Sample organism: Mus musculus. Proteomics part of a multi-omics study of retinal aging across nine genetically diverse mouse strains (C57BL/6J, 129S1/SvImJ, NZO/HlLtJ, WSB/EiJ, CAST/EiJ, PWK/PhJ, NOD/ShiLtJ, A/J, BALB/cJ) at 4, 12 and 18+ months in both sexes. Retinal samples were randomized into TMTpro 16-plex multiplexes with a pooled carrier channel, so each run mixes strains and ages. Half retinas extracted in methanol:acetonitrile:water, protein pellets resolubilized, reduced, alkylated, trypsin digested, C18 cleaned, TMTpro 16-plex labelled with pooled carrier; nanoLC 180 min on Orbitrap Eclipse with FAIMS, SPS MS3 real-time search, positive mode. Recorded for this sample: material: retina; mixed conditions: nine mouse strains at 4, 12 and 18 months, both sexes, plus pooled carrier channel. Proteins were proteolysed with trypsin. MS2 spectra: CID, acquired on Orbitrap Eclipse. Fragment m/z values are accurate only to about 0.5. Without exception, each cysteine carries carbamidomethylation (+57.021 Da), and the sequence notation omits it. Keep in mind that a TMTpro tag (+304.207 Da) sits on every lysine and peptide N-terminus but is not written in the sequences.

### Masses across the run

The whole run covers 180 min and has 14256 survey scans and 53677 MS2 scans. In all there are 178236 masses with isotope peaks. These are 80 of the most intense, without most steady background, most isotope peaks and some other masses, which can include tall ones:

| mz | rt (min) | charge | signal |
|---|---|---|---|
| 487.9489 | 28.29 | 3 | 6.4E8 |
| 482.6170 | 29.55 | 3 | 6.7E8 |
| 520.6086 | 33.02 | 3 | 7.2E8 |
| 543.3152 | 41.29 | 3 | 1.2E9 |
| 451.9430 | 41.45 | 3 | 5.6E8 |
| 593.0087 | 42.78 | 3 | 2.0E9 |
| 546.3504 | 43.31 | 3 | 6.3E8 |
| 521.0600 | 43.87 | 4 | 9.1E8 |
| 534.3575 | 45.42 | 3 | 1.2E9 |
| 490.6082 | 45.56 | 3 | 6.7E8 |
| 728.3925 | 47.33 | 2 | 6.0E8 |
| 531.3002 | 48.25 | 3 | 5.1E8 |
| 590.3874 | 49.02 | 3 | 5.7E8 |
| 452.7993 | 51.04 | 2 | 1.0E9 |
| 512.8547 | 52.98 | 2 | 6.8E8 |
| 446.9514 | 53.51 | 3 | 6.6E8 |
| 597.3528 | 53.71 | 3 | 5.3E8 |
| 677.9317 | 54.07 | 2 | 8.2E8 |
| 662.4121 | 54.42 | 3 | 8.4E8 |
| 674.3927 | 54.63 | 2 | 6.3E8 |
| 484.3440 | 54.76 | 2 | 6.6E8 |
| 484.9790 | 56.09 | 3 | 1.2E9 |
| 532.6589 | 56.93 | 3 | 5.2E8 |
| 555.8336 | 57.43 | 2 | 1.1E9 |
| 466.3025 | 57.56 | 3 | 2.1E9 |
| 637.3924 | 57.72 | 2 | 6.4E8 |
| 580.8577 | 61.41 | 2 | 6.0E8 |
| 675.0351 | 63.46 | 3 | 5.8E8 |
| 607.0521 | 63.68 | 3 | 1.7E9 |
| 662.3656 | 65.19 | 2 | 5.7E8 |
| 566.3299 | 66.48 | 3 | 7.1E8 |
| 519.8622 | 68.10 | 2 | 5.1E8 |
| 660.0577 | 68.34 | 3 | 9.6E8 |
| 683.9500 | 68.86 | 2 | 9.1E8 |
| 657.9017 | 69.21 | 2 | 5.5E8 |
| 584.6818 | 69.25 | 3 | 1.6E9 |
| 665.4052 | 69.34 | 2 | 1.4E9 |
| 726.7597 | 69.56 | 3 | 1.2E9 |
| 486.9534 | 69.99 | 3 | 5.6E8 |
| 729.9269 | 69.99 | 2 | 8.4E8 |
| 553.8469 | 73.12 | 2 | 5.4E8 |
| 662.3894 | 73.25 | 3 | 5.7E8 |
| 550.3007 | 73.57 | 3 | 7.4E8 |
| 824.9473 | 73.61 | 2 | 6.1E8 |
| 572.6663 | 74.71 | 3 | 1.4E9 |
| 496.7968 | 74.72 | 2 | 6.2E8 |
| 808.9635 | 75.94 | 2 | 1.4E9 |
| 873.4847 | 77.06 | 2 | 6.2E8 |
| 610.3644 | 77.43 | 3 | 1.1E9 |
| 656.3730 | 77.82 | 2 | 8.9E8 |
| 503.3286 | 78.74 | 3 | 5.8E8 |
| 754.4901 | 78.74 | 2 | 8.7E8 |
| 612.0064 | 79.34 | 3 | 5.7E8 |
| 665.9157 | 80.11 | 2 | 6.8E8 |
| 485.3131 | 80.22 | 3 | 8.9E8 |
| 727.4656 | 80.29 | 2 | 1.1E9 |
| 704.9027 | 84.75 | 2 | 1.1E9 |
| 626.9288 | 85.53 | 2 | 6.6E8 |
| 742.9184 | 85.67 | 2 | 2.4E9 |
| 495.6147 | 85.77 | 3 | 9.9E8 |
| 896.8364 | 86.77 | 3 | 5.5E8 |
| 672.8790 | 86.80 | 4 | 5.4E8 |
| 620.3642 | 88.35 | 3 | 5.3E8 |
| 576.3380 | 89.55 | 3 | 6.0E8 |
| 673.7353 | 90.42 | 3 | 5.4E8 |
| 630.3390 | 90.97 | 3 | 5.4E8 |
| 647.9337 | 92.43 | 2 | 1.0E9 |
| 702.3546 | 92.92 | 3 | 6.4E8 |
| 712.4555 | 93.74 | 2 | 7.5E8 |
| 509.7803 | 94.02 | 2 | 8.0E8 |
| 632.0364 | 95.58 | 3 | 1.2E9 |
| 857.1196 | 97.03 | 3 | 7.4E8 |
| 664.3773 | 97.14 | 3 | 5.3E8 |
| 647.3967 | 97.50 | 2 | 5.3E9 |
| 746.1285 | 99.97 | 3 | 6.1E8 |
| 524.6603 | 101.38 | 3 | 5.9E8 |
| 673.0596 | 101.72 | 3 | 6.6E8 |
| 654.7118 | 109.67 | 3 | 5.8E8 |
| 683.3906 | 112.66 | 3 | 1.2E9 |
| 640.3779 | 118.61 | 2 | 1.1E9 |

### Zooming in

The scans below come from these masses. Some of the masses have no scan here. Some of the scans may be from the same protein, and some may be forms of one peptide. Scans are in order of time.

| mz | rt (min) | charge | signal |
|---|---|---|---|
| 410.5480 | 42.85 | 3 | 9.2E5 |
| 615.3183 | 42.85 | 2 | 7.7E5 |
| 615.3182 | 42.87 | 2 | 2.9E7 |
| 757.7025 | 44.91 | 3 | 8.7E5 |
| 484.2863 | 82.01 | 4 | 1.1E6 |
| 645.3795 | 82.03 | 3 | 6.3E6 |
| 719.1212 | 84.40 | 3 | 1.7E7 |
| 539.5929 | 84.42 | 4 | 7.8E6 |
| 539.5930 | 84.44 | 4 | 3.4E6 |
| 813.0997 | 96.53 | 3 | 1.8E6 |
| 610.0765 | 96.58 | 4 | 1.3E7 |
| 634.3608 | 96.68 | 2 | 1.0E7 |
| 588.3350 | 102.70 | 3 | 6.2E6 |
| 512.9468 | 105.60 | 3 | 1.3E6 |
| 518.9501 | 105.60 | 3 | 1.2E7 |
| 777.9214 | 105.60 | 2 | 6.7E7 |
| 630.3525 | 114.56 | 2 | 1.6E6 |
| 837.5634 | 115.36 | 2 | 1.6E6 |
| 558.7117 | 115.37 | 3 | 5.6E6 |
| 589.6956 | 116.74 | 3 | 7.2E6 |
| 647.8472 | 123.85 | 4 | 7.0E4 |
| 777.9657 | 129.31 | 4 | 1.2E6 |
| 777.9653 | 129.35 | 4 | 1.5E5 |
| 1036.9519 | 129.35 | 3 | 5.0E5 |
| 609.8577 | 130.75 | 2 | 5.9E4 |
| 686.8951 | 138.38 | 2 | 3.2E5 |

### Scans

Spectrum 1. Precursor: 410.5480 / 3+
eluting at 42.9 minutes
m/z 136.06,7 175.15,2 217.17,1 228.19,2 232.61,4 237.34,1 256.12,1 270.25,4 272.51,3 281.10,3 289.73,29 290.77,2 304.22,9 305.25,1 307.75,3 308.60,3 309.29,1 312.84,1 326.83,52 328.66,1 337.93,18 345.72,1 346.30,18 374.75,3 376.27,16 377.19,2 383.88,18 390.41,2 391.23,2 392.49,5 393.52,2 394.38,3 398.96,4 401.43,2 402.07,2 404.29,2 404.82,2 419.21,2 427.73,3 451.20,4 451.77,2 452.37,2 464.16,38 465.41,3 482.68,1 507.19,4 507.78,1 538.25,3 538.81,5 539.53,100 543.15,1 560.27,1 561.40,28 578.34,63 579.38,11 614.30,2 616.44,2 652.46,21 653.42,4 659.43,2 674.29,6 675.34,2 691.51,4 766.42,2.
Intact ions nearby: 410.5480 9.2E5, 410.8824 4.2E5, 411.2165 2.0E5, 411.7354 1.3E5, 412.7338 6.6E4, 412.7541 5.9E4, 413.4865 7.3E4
What each peak is: y1 175.15, y2 304.22, y3 464.16, y4 578.34, y4 2+ 289.73, y5 691.51, y5 2+ 346.30, y6 2+ 427.73, b1 376.27, b2 539.53, b3 652.46, b3 2+ 326.83, b4 766.42, b4 2+ 383.88, b4-H2O 2+ 374.75, immonium Y 136.06, b1 13C 377.19, y4 13C 579.38, b3 13C 653.42
Call: AYLNCER [very strong]

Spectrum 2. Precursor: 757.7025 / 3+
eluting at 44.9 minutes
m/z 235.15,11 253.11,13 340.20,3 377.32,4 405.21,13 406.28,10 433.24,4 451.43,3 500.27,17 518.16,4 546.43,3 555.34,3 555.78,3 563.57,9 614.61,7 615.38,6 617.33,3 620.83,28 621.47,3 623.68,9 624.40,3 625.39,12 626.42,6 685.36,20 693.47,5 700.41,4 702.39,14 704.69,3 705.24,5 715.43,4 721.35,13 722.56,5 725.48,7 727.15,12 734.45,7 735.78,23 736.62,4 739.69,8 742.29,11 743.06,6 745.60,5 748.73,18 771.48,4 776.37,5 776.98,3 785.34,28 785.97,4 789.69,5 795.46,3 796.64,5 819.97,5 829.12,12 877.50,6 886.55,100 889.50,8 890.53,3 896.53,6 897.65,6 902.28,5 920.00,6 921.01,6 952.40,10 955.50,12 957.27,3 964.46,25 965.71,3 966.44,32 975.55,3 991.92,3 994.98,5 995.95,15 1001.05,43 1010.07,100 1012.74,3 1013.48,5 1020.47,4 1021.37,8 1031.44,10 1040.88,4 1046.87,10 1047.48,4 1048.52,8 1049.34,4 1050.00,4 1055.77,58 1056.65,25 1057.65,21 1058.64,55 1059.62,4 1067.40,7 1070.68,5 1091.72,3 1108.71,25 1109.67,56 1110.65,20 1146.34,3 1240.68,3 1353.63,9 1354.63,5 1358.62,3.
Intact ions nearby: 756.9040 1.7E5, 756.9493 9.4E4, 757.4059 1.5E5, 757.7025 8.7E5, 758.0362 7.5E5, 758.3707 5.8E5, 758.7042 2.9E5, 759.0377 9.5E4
What each peak is: y2 253.11, y3 340.20, y4 500.27, y6 702.39, y8 902.28, y9 1031.44, y13 2+ 920.00, b1 433.24, b3 693.47, b4 2+ 563.57, b5 1240.68, b5 2+ 620.83, b7 2+ 735.78, b8 2+ 785.34, b9 2+ 829.12, b10 2+ 886.55, b11 2+ 966.44, b12 2+ 1010.07, b13 2+ 1058.64, y2-H2O 235.15, b2-H2O 546.43, b4-NH3 1108.71, b7-H2O 2+ 727.15, b12-H2O 2+ 1001.05, a1 405.21, b6 2+ or y6-NH3 685.36
Call: QMEKDETVSDCSPH [very strong]

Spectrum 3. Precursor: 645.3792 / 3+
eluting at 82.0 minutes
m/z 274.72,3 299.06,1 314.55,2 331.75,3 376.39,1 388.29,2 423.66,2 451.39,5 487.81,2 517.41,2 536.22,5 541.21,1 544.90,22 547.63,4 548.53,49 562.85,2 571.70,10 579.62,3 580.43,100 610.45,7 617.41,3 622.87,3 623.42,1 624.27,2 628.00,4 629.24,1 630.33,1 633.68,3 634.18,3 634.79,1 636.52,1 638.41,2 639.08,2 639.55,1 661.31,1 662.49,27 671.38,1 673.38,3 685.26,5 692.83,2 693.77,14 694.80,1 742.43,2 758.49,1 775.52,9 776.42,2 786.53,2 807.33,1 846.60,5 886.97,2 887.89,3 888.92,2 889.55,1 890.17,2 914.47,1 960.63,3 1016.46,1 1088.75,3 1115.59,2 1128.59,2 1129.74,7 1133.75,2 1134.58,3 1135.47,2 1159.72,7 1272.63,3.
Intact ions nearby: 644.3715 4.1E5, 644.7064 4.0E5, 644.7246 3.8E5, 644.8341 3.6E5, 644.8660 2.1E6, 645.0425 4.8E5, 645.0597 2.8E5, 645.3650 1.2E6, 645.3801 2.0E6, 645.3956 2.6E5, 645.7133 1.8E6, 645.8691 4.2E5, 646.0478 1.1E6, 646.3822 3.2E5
What each peak is: y1 451.39, y2 548.53, y2 2+ 274.72, y3 662.49, y3 2+ 331.75, b6 960.63, b10 2+ 693.77, b9-H2O 2+ 628.00, y7 2+ or b7 2+ 544.90, y8 2+ or b8 2+ 580.43, b4 or y4 775.52
Call: VLEEANQAINPK [very strong]

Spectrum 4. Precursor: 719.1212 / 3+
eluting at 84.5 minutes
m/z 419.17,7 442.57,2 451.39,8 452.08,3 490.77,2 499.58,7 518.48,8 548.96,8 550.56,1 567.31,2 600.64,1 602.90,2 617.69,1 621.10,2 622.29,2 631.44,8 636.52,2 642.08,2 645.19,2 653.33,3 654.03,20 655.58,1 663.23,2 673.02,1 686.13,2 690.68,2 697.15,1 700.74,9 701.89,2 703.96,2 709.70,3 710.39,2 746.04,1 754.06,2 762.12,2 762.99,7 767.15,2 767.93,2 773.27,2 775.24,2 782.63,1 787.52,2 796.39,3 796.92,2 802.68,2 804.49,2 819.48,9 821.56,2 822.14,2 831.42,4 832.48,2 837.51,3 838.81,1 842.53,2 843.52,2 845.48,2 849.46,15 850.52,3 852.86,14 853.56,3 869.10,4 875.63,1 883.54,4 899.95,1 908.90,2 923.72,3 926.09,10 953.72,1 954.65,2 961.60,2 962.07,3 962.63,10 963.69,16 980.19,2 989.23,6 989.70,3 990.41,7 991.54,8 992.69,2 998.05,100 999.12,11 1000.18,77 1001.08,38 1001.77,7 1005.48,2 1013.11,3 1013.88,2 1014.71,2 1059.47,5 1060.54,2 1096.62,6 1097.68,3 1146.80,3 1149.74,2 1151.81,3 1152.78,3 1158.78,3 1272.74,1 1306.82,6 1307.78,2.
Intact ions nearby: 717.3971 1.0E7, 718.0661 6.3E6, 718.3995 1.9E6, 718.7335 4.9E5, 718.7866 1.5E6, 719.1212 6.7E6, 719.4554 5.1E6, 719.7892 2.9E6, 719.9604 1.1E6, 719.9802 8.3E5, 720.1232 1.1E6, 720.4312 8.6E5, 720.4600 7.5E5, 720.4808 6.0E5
What each peak is: y1 451.39, y2 883.54, y3 998.05, y4 1096.62, y6 1306.82, y6 2+ 654.03, y8 2+ 762.99, y9 2+ 819.48, y10 2+ 869.10, b1 419.17, b2 518.48, b3 631.44, b5 849.46, b7 1059.47, b8 1158.78, b10 2+ 852.86, b5 13C 850.52, y3 13C 999.12, b7 13C 1060.54, y4 13C 1097.68, y6 13C 1307.78
Call: NVLSMPIVNKK [very strong]

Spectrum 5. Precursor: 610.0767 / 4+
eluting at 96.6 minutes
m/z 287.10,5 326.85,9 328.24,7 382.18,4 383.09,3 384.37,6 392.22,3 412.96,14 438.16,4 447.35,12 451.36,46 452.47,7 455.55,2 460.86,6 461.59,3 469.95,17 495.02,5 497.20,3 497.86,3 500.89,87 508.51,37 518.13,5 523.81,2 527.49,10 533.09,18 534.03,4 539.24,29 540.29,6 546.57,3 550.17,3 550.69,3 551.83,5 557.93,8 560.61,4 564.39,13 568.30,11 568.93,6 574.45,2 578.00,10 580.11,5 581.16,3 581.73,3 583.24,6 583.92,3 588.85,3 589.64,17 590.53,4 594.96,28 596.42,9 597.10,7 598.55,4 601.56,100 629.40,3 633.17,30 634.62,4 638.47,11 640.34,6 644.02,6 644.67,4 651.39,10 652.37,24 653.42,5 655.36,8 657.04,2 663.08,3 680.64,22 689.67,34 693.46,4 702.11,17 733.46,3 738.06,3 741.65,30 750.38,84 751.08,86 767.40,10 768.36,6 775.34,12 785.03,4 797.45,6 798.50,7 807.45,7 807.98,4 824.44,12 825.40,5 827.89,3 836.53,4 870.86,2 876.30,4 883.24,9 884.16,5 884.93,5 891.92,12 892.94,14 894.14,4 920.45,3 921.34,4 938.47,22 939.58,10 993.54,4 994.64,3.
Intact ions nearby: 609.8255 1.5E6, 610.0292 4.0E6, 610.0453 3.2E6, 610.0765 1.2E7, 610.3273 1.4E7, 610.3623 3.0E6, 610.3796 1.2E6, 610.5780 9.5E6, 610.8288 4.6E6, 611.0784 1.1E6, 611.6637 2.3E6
What each peak is: y1 451.36, y2 508.51, y3 655.36, y7 2+ 578.00, y8 2+ 651.39, y9 2+ 702.11, y10 2+ 750.38, y10 3+ 500.89, b1 392.22, b2 539.24, b3 652.37, b3 2+ 326.85, b4 767.40, b5 824.44, b6 938.47, b13 2+ 891.92, b6-H2O 920.45, y1 13C 452.47, b2 13C 540.29, b3 13C 653.42, b4 13C 768.36, b5 13C 825.40, b6 13C 939.58
Call: SFLDGNPTFAHQYFGK [very strong]

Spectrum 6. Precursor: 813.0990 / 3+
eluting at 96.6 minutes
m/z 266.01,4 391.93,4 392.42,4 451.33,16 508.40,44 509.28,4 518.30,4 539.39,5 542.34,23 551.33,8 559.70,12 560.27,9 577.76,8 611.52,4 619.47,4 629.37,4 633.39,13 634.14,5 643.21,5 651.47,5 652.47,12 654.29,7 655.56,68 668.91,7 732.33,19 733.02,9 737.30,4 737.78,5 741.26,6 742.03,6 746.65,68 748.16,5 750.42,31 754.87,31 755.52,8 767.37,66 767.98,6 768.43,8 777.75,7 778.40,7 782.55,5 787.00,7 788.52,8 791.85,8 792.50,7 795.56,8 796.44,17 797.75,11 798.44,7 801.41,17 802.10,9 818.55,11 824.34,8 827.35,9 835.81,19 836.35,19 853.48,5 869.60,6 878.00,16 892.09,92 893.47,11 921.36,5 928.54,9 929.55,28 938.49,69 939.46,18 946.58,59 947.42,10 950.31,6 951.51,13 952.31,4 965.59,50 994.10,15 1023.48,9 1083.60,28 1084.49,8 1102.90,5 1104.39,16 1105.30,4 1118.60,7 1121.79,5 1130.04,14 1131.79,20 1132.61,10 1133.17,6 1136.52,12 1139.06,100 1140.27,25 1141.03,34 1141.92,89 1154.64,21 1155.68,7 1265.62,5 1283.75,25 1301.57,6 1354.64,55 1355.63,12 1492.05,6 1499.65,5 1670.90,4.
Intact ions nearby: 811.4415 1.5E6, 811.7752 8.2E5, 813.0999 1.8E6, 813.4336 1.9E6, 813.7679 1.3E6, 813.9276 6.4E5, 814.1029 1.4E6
The same neutral mass as scan 5, in a different charge state and at about the same time. Shared peaks include that scan's b5, b6, b13 2+, y1, y2, y3, y8 2+ and y10 2+.
What each peak is: y1 451.33, y2 508.40, y3 655.56, y4 818.55, y5 946.58, y6 1083.60, y6 2+ 542.34, y7 1154.64, y8 1301.57, y8 2+ 651.47, y10 1499.65, y10 2+ 750.42, y12 1670.90, y12 2+ 836.35, y13 2+ 893.47, y14 2+ 950.31, y15 2+ 1023.48, b1 392.42, b2 539.39, b3 652.47, b4 767.37, b5 824.34, b6 938.49, b8 1136.52, b9 1283.75, b10 1354.64, b11 2+ 746.65, b13 2+ 892.09, b14 2+ 965.59, b15 2+ 994.10, y5-H2O 928.54, y5-NH3 929.55, y11-H2O 2+ 798.44, b8-H2O 1118.60, b9-H2O 1265.62, b9-H2O 2+ 633.39, b10-H2O 2+ 668.91, a5 796.44, y4-NH3 or b12-H2O 2+ 801.41, y2 13C 509.28, b6 13C 939.46, y5 13C 947.42, y6 13C 1084.49, y7 13C 1155.68, b10 13C 1355.63
Call: SFLDGNPTFAHQYFGK [very strong]

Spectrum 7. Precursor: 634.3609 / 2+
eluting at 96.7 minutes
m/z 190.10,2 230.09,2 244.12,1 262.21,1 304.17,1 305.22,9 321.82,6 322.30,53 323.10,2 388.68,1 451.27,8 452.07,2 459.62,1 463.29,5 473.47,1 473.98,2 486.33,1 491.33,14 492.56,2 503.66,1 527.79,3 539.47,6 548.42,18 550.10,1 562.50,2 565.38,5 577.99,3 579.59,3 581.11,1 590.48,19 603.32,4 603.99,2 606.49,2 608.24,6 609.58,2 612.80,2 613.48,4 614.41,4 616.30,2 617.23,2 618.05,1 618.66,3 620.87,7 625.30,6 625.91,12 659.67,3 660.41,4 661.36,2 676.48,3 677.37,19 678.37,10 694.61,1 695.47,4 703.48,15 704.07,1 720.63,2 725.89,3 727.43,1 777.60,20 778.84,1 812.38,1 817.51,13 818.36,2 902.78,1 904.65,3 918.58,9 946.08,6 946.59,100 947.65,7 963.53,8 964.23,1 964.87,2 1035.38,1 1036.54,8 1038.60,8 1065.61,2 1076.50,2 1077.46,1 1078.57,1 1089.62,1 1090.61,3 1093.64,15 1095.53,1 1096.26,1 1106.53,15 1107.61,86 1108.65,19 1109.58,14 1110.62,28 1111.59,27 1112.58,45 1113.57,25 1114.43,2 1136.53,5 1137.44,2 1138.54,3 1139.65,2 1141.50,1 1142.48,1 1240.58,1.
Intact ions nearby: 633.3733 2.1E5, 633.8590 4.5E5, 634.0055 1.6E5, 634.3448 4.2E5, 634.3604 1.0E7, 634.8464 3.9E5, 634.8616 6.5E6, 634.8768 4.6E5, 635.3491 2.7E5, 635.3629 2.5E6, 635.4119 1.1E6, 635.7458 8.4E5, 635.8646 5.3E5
What each peak is: y2 322.30, y3 451.27, y4 565.38, y5 678.37, y6 777.60, b1 491.33, b2 590.48, b3 703.48, b4 817.51, b5 946.59, b6 1093.64, y2-NH3 305.22, y5-H2O 660.41, a1 463.29, a2 562.50, a5 918.58, y3 13C 452.07, b4 13C 818.36, b5 13C 947.65
Call: WVLNEFR [very strong]

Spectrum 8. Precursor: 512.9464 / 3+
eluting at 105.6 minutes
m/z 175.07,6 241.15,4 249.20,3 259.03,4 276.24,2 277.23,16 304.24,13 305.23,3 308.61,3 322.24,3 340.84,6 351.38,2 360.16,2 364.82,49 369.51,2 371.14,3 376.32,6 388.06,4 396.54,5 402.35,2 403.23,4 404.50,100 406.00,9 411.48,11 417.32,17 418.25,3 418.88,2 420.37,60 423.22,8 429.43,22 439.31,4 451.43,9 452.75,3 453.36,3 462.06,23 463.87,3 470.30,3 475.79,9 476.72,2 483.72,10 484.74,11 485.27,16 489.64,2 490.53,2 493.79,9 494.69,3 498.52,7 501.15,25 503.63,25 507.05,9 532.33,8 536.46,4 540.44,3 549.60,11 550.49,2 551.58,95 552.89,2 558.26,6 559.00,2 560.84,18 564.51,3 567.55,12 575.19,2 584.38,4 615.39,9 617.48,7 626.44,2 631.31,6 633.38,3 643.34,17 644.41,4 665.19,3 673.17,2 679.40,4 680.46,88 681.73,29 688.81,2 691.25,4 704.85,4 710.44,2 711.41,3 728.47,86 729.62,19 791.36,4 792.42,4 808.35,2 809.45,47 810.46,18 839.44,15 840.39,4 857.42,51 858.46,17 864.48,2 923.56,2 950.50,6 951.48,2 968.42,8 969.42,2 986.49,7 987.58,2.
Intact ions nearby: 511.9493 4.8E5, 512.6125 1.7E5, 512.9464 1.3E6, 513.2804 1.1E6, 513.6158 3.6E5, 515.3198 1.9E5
What each peak is: y2 304.24, y3 417.32, y4 532.33, y5 615.39, y6 728.47, y6 2+ 364.82, y7 857.42, y7 2+ 429.43, y8 986.49, y8 2+ 493.79, y9 2+ 567.55, b1 404.50, b3 680.46, b4 809.45, b5 2+ 462.06, b6 2+ 503.63, b7 2+ 560.84, y7-H2O 2+ 420.37, a1 376.32, b2 or b7-H2O 2+ 551.58, parent-H2O 3+ 507.05, y3 13C 418.25, y6 13C 729.62, b4 13C 810.46, y7 13C 858.46
Call: VFEELT[-18.0106]DIER [strong]

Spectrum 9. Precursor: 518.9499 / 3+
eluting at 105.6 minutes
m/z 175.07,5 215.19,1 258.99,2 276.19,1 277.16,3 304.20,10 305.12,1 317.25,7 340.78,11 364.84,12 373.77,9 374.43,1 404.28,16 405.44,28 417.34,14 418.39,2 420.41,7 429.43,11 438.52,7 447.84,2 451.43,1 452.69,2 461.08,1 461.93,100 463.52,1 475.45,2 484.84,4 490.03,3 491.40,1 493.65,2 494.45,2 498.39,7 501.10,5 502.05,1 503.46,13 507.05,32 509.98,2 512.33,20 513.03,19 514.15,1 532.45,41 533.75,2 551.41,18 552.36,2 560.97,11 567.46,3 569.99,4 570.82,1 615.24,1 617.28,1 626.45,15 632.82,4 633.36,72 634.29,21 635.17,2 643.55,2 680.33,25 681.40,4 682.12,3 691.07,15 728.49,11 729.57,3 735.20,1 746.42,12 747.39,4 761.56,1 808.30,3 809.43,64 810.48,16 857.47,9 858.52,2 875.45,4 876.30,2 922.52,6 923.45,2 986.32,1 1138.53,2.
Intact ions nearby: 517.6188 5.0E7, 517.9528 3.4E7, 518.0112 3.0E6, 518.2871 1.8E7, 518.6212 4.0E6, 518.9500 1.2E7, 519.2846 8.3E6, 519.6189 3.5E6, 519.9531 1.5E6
Relative to scan 8, the neutral mass is about 18.01 Da heavier. Recurring here: that scan's b1, b3, b4, b5 2+, y2, y3 and y4. Shifted by that mass, divided by the ion's charge: that scan's b6 2+ to 512.33, b7 2+ to 569.99, y5 to 633.36, y6 to 746.42, y6 2+ to 373.77.
What each peak is: y1 175.07, y2 304.20, y3 417.34, y4 532.45, y5 633.36, y5 2+ 317.25, y6 746.42, y6 2+ 373.77, y7 875.45, y7 2+ 438.52, b1 404.28, b2 551.41, b3 680.33, b3 2+ 340.78, b4 809.43, b4 2+ 405.44, b5 922.52, b5 2+ 461.93, b6 2+ 512.33, b7 2+ 569.99, b8 2+ 626.45, b9 2+ 691.07, y6-H2O 2+ 364.84, y7-H2O 857.47, y7-H2O 2+ 429.43, y9-H2O 2+ 567.46, b7-H2O 2+ 560.97, parent-H2O 3+ 513.03, y3 13C 418.39, b2 13C 552.36, y5 13C 634.29, b3 13C 681.40, y6 13C 747.39, b4 13C 810.48, y7-H2O 13C 858.52, y7 13C 876.30, b5 13C 923.45
Call: VFEELTDIER [very strong]

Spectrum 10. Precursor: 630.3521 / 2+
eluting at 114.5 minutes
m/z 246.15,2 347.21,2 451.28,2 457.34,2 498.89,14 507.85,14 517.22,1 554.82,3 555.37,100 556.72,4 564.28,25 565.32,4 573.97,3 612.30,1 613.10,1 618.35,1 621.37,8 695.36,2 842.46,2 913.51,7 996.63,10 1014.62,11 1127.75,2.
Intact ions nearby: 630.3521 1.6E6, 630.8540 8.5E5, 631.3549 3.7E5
What each peak is: y2 246.15, y3 347.21, b3 695.36, b4 842.46, b5 913.51, b6 1014.62, b7 1127.75, b6-H2O 996.63, parent-H2O 2+ 621.37
Call: YLNFATLN [very strong]

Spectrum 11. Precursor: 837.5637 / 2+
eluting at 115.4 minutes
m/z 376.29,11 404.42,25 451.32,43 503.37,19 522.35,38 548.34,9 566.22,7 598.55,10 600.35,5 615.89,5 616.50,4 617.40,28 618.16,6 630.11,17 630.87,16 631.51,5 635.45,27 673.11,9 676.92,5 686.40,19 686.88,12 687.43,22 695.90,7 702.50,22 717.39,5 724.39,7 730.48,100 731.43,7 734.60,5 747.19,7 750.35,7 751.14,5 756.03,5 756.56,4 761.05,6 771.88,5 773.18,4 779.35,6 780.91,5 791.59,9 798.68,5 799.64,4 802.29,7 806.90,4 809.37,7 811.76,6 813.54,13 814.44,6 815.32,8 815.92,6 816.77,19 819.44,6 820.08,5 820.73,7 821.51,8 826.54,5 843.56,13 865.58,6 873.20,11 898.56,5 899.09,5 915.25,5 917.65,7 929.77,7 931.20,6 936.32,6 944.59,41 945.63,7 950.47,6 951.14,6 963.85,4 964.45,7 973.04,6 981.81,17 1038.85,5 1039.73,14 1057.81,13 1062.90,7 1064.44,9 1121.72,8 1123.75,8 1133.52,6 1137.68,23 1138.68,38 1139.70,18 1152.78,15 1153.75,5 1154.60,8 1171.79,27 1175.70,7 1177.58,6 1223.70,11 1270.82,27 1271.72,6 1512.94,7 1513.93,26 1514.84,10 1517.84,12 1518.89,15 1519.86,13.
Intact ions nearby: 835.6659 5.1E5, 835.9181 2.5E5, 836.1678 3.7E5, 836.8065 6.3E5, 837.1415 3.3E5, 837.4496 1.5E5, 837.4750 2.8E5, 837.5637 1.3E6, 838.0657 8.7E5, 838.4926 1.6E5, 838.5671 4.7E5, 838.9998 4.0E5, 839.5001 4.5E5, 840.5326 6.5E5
What each peak is: y1 451.32, y2 522.35, y3 635.45, y4 734.60, y6 944.59, y7 1057.81, y8 1171.79, y9 1270.82, b1 404.42, b2 503.37, b3 617.40, b4 730.48, b5 843.56, b7 1039.73, b8 1152.78, b9 1223.70, y5-H2O 813.54, b3-NH3 600.35, b5-NH3 826.54, a1 376.29, a4 702.50, b4 13C 731.43, y6 13C 945.63, y9 13C 1271.72
Call: VVNIIPVIAK [very strong]

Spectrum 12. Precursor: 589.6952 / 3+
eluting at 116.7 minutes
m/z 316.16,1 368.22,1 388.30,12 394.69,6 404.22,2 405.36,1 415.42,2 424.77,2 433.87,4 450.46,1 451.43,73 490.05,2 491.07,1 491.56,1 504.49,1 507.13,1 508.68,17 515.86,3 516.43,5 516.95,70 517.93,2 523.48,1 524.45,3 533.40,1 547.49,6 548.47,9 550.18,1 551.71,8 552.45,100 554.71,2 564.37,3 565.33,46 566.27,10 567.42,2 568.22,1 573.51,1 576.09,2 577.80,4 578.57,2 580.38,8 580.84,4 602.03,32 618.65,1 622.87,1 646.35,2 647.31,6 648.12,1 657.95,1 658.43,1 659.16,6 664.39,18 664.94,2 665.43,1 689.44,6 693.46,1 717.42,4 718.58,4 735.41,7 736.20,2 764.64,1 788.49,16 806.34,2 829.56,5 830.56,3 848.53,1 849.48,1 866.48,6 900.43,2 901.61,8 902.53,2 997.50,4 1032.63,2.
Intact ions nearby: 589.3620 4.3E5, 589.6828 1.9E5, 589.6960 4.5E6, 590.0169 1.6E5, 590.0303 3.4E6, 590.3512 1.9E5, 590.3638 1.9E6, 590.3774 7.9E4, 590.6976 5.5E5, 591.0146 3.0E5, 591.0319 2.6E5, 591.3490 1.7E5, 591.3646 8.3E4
What each peak is: y2 565.33, y3 664.39, y4 735.41, y5 866.48, y5 2+ 433.87, b4 689.44, b5 788.49, b5 2+ 394.69, b6 901.61, b7 1032.63, b7 2+ 516.95, b8 2+ 552.45, b9 2+ 602.03, y2-NH3 548.47, y4-H2O 717.42, b6 2+ or y1 451.43, y2 13C 566.27, b6 13C 902.53
Call: DVVAVIMAVNK [very strong]

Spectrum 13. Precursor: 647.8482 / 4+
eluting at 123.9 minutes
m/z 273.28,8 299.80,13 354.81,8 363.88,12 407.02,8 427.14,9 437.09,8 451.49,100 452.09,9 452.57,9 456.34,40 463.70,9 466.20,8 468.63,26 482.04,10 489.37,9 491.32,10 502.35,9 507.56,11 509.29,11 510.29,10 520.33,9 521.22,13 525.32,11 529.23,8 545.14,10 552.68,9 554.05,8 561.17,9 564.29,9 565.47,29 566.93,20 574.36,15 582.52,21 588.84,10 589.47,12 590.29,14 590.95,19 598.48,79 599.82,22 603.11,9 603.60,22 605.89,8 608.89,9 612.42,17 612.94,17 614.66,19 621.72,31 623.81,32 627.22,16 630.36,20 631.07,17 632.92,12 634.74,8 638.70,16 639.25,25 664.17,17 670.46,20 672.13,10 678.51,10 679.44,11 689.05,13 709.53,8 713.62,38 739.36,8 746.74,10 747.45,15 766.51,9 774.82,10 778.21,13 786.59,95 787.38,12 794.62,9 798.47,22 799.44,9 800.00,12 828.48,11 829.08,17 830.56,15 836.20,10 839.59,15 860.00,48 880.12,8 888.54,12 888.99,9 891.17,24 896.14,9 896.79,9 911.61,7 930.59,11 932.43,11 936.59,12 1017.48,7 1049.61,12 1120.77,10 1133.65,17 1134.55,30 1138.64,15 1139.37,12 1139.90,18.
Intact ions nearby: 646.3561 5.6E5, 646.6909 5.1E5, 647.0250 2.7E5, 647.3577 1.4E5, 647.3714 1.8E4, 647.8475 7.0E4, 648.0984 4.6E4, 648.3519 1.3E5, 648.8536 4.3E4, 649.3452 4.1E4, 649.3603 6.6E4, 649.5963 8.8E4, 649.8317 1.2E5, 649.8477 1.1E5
What each peak is: y1 451.49, y2 598.48, y6 1017.48, y8 2+ 608.89, y12 2+ 839.59, y13 2+ 896.14, b3 670.46, b4 798.47, b5 911.61, b5 2+ 456.34, b11 2+ 786.59, b12 2+ 860.00, b13 2+ 888.54, b2-H2O 489.37, b4 13C 799.44
Call: TTYQIENFAQAFGSQFK [very strong]

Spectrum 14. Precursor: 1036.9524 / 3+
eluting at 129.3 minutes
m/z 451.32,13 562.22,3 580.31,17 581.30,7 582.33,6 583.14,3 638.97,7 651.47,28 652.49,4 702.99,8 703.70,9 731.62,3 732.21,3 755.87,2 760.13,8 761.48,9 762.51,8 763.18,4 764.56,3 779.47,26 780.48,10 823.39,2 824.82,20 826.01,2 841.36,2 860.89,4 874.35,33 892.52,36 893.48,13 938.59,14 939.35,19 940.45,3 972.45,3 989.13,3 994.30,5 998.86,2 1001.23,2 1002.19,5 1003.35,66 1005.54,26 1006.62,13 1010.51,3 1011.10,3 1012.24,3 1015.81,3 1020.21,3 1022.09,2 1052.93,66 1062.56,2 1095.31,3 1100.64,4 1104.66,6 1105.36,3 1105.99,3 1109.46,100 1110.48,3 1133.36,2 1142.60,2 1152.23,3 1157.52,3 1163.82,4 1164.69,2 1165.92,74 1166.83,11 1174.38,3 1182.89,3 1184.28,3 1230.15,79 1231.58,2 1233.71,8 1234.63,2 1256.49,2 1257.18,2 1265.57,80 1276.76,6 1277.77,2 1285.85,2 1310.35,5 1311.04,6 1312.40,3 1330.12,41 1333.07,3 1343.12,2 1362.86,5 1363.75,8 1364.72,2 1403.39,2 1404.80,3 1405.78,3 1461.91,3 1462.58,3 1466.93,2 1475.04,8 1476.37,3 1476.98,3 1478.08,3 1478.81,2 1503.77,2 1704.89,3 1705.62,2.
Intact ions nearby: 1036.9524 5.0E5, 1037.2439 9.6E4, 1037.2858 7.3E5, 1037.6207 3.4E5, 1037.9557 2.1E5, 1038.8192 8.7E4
What each peak is: y1 451.32, y2 580.31, y3 651.47, y4 779.47, y5 892.52, y6 1005.54, y7 1104.66, y8 1233.71, y9 1362.86, y13 1704.89, b5 1163.82, b6 1276.76, b7 1404.80, b11 2+ 874.35, b12 2+ 938.59, b13 2+ 1003.35, b14 2+ 1052.93, b15 2+ 1109.46, b16 2+ 1165.92, b17 2+ 1230.15, b18 2+ 1265.57, b19 2+ 1330.12, y4-H2O 761.48, b10 2+ or y12 2+ 824.82, y2 13C 581.30, y3 13C 652.49, y4 13C 780.48, y5 13C 893.48, y6 13C 1006.62, b5 13C 1164.69, y8 13C 1234.63, b6 13C 1277.77, b7 13C 1405.78
Call: KLEALLQGGEVEEVILQAEK [very strong]

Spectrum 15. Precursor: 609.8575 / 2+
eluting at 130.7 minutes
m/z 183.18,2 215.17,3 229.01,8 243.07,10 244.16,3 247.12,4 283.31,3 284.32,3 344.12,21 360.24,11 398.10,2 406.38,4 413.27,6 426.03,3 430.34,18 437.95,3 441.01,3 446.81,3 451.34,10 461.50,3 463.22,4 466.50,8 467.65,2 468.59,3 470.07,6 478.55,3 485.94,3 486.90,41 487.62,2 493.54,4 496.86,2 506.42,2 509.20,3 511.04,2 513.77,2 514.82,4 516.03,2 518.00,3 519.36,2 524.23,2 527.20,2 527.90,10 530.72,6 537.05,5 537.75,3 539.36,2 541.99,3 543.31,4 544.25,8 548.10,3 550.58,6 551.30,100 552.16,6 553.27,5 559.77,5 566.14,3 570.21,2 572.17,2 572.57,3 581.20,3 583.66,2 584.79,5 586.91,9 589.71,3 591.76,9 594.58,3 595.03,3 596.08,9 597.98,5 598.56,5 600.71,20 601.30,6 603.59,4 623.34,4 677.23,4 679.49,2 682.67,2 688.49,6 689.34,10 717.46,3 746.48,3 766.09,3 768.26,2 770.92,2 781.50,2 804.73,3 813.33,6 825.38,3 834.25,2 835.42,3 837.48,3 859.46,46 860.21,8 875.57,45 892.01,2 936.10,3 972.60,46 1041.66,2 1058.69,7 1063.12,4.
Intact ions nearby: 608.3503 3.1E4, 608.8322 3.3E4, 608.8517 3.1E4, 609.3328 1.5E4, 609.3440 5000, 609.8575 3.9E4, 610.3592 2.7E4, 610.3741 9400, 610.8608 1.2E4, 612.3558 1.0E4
What each peak is: y2 247.12, y3 360.24, b3 689.34, b4 746.48, b5 859.46, b6 972.60, parent-H2O 2+ 600.71
Call: TPWGIIEV [strong]

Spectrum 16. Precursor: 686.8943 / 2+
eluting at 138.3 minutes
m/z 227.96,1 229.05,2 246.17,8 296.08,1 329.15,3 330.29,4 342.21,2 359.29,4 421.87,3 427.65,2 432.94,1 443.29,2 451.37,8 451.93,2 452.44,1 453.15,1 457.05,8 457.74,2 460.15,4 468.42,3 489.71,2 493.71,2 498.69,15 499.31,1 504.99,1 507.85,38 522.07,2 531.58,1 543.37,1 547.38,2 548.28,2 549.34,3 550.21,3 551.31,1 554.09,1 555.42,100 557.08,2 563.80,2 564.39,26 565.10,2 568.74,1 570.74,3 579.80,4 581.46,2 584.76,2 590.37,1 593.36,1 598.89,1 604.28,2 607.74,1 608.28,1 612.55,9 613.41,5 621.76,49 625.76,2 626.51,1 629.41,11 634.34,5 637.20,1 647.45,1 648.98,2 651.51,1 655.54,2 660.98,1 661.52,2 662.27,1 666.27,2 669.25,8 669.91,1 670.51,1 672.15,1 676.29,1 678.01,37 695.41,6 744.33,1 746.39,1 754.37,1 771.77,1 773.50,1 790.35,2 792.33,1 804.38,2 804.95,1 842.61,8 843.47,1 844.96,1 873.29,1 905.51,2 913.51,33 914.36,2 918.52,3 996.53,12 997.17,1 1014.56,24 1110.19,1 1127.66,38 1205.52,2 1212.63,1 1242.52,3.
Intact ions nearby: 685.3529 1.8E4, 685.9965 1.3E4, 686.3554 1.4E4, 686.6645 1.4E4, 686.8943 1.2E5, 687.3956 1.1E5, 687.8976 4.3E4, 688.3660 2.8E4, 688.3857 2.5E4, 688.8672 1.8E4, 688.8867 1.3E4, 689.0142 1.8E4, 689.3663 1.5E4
Against scan 10, the neutral mass is about 113.08 Da heavier. The peaks in common include scan 10's b3, b4, b5, b6 and b7. Shifted by that mass: scan 10's y2 to 359.29 (y3 here), y3 to 460.15 (y4 here).
What each peak is: y2 246.17, y3 359.29, y4 460.15, b1 468.42, b3 695.41, b4 842.61, b5 913.51, b6 1014.56, b7 1127.66, y2-NH3 229.05, y3-NH3 342.21, y4-NH3 443.29, b2-NH3 564.39, b6-H2O 996.53, parent-H2O 2+ 678.01, b4 13C 843.47, b5 13C 914.36
Call: YLNFATLNL [very strong]

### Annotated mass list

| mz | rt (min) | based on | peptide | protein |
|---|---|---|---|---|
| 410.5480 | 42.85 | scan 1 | AYLNCER | Pde6b |
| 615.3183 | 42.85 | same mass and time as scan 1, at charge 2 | AYLNCER | Pde6b |
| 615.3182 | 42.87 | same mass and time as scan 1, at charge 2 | AYLNCER | Pde6b |
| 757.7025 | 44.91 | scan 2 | QMEKDETVSDCSPH | Capzb |
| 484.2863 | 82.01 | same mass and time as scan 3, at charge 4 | VLEEANQAINPK | Ddx17 |
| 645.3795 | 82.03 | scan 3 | VLEEANQAINPK | Ddx17 |
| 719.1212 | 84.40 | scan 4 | NVLSMPIVNKK | Pde6b (or a close relative) |
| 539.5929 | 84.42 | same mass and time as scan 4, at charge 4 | NVLSMPIVNKK | Pde6b (or a close relative) |
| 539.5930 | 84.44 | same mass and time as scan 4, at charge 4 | NVLSMPIVNKK | Pde6b (or a close relative) |
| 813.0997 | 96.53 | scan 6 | SFLDGNPTFAHQYFGK | Pde6b |
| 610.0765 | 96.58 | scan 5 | SFLDGNPTFAHQYFGK | Pde6b |
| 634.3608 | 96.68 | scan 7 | WVLNEFR | Ddx17 |
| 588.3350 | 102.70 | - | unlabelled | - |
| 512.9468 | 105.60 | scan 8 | VFEELT[-18.0106]DIER | Pde6b (or a close relative) |
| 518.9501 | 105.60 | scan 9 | VFEELTDIER | Pde6b (or a close relative) |
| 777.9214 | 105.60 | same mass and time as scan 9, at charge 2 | VFEELTDIER | Pde6b (or a close relative) |
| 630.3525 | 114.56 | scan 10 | YLNFATLN | Pde6b |
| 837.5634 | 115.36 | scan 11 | VVNIIPVIAK | Septin3 |
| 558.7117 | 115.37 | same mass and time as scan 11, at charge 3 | VVNIIPVIAK | Septin3 |
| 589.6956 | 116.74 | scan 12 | DVVAVIMAVNK | Pde6b |
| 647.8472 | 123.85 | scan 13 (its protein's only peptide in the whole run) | TTYQIENFAQAFGSQFK | Znf281 (rests on one peptide) |
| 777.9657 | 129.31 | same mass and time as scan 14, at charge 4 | KLEALLQGGEVEEVILQAEK | Ndufa5 |
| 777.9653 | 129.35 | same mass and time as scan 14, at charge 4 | KLEALLQGGEVEEVILQAEK | Ndufa5 |
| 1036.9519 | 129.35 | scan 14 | KLEALLQGGEVEEVILQAEK | Ndufa5 |
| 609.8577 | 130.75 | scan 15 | TPWGIIEV | Septin3 |
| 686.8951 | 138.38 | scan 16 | YLNFATLNL | Pde6b |

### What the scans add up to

- Scans 1, 4, 5, 6, 8, 9, 10, 12 and 16: 7 peptides of Rod cGMP-specific 3',5'-cyclic phosphodiesterase subunit beta (Pde6b, P23440). These scans cover residues 10-25, 185-195, 212-220, 246-255, 266-272 and 382-392 of its 856 residues. 2 of the peptides could also come from a close relative.
- Scans 3 and 7: 2 peptides of Probable ATP-dependent RNA helicase DDX17 (Ddx17, Q501J6). These scans cover residues 380-386 and 457-468 of its 650 residues.
- Scans 11 and 15: 2 peptides of Neuronal-specific septin-3 (Septin3, Q9Z1S5). These scans cover residues 199-208 and 282-289 of its 350 residues.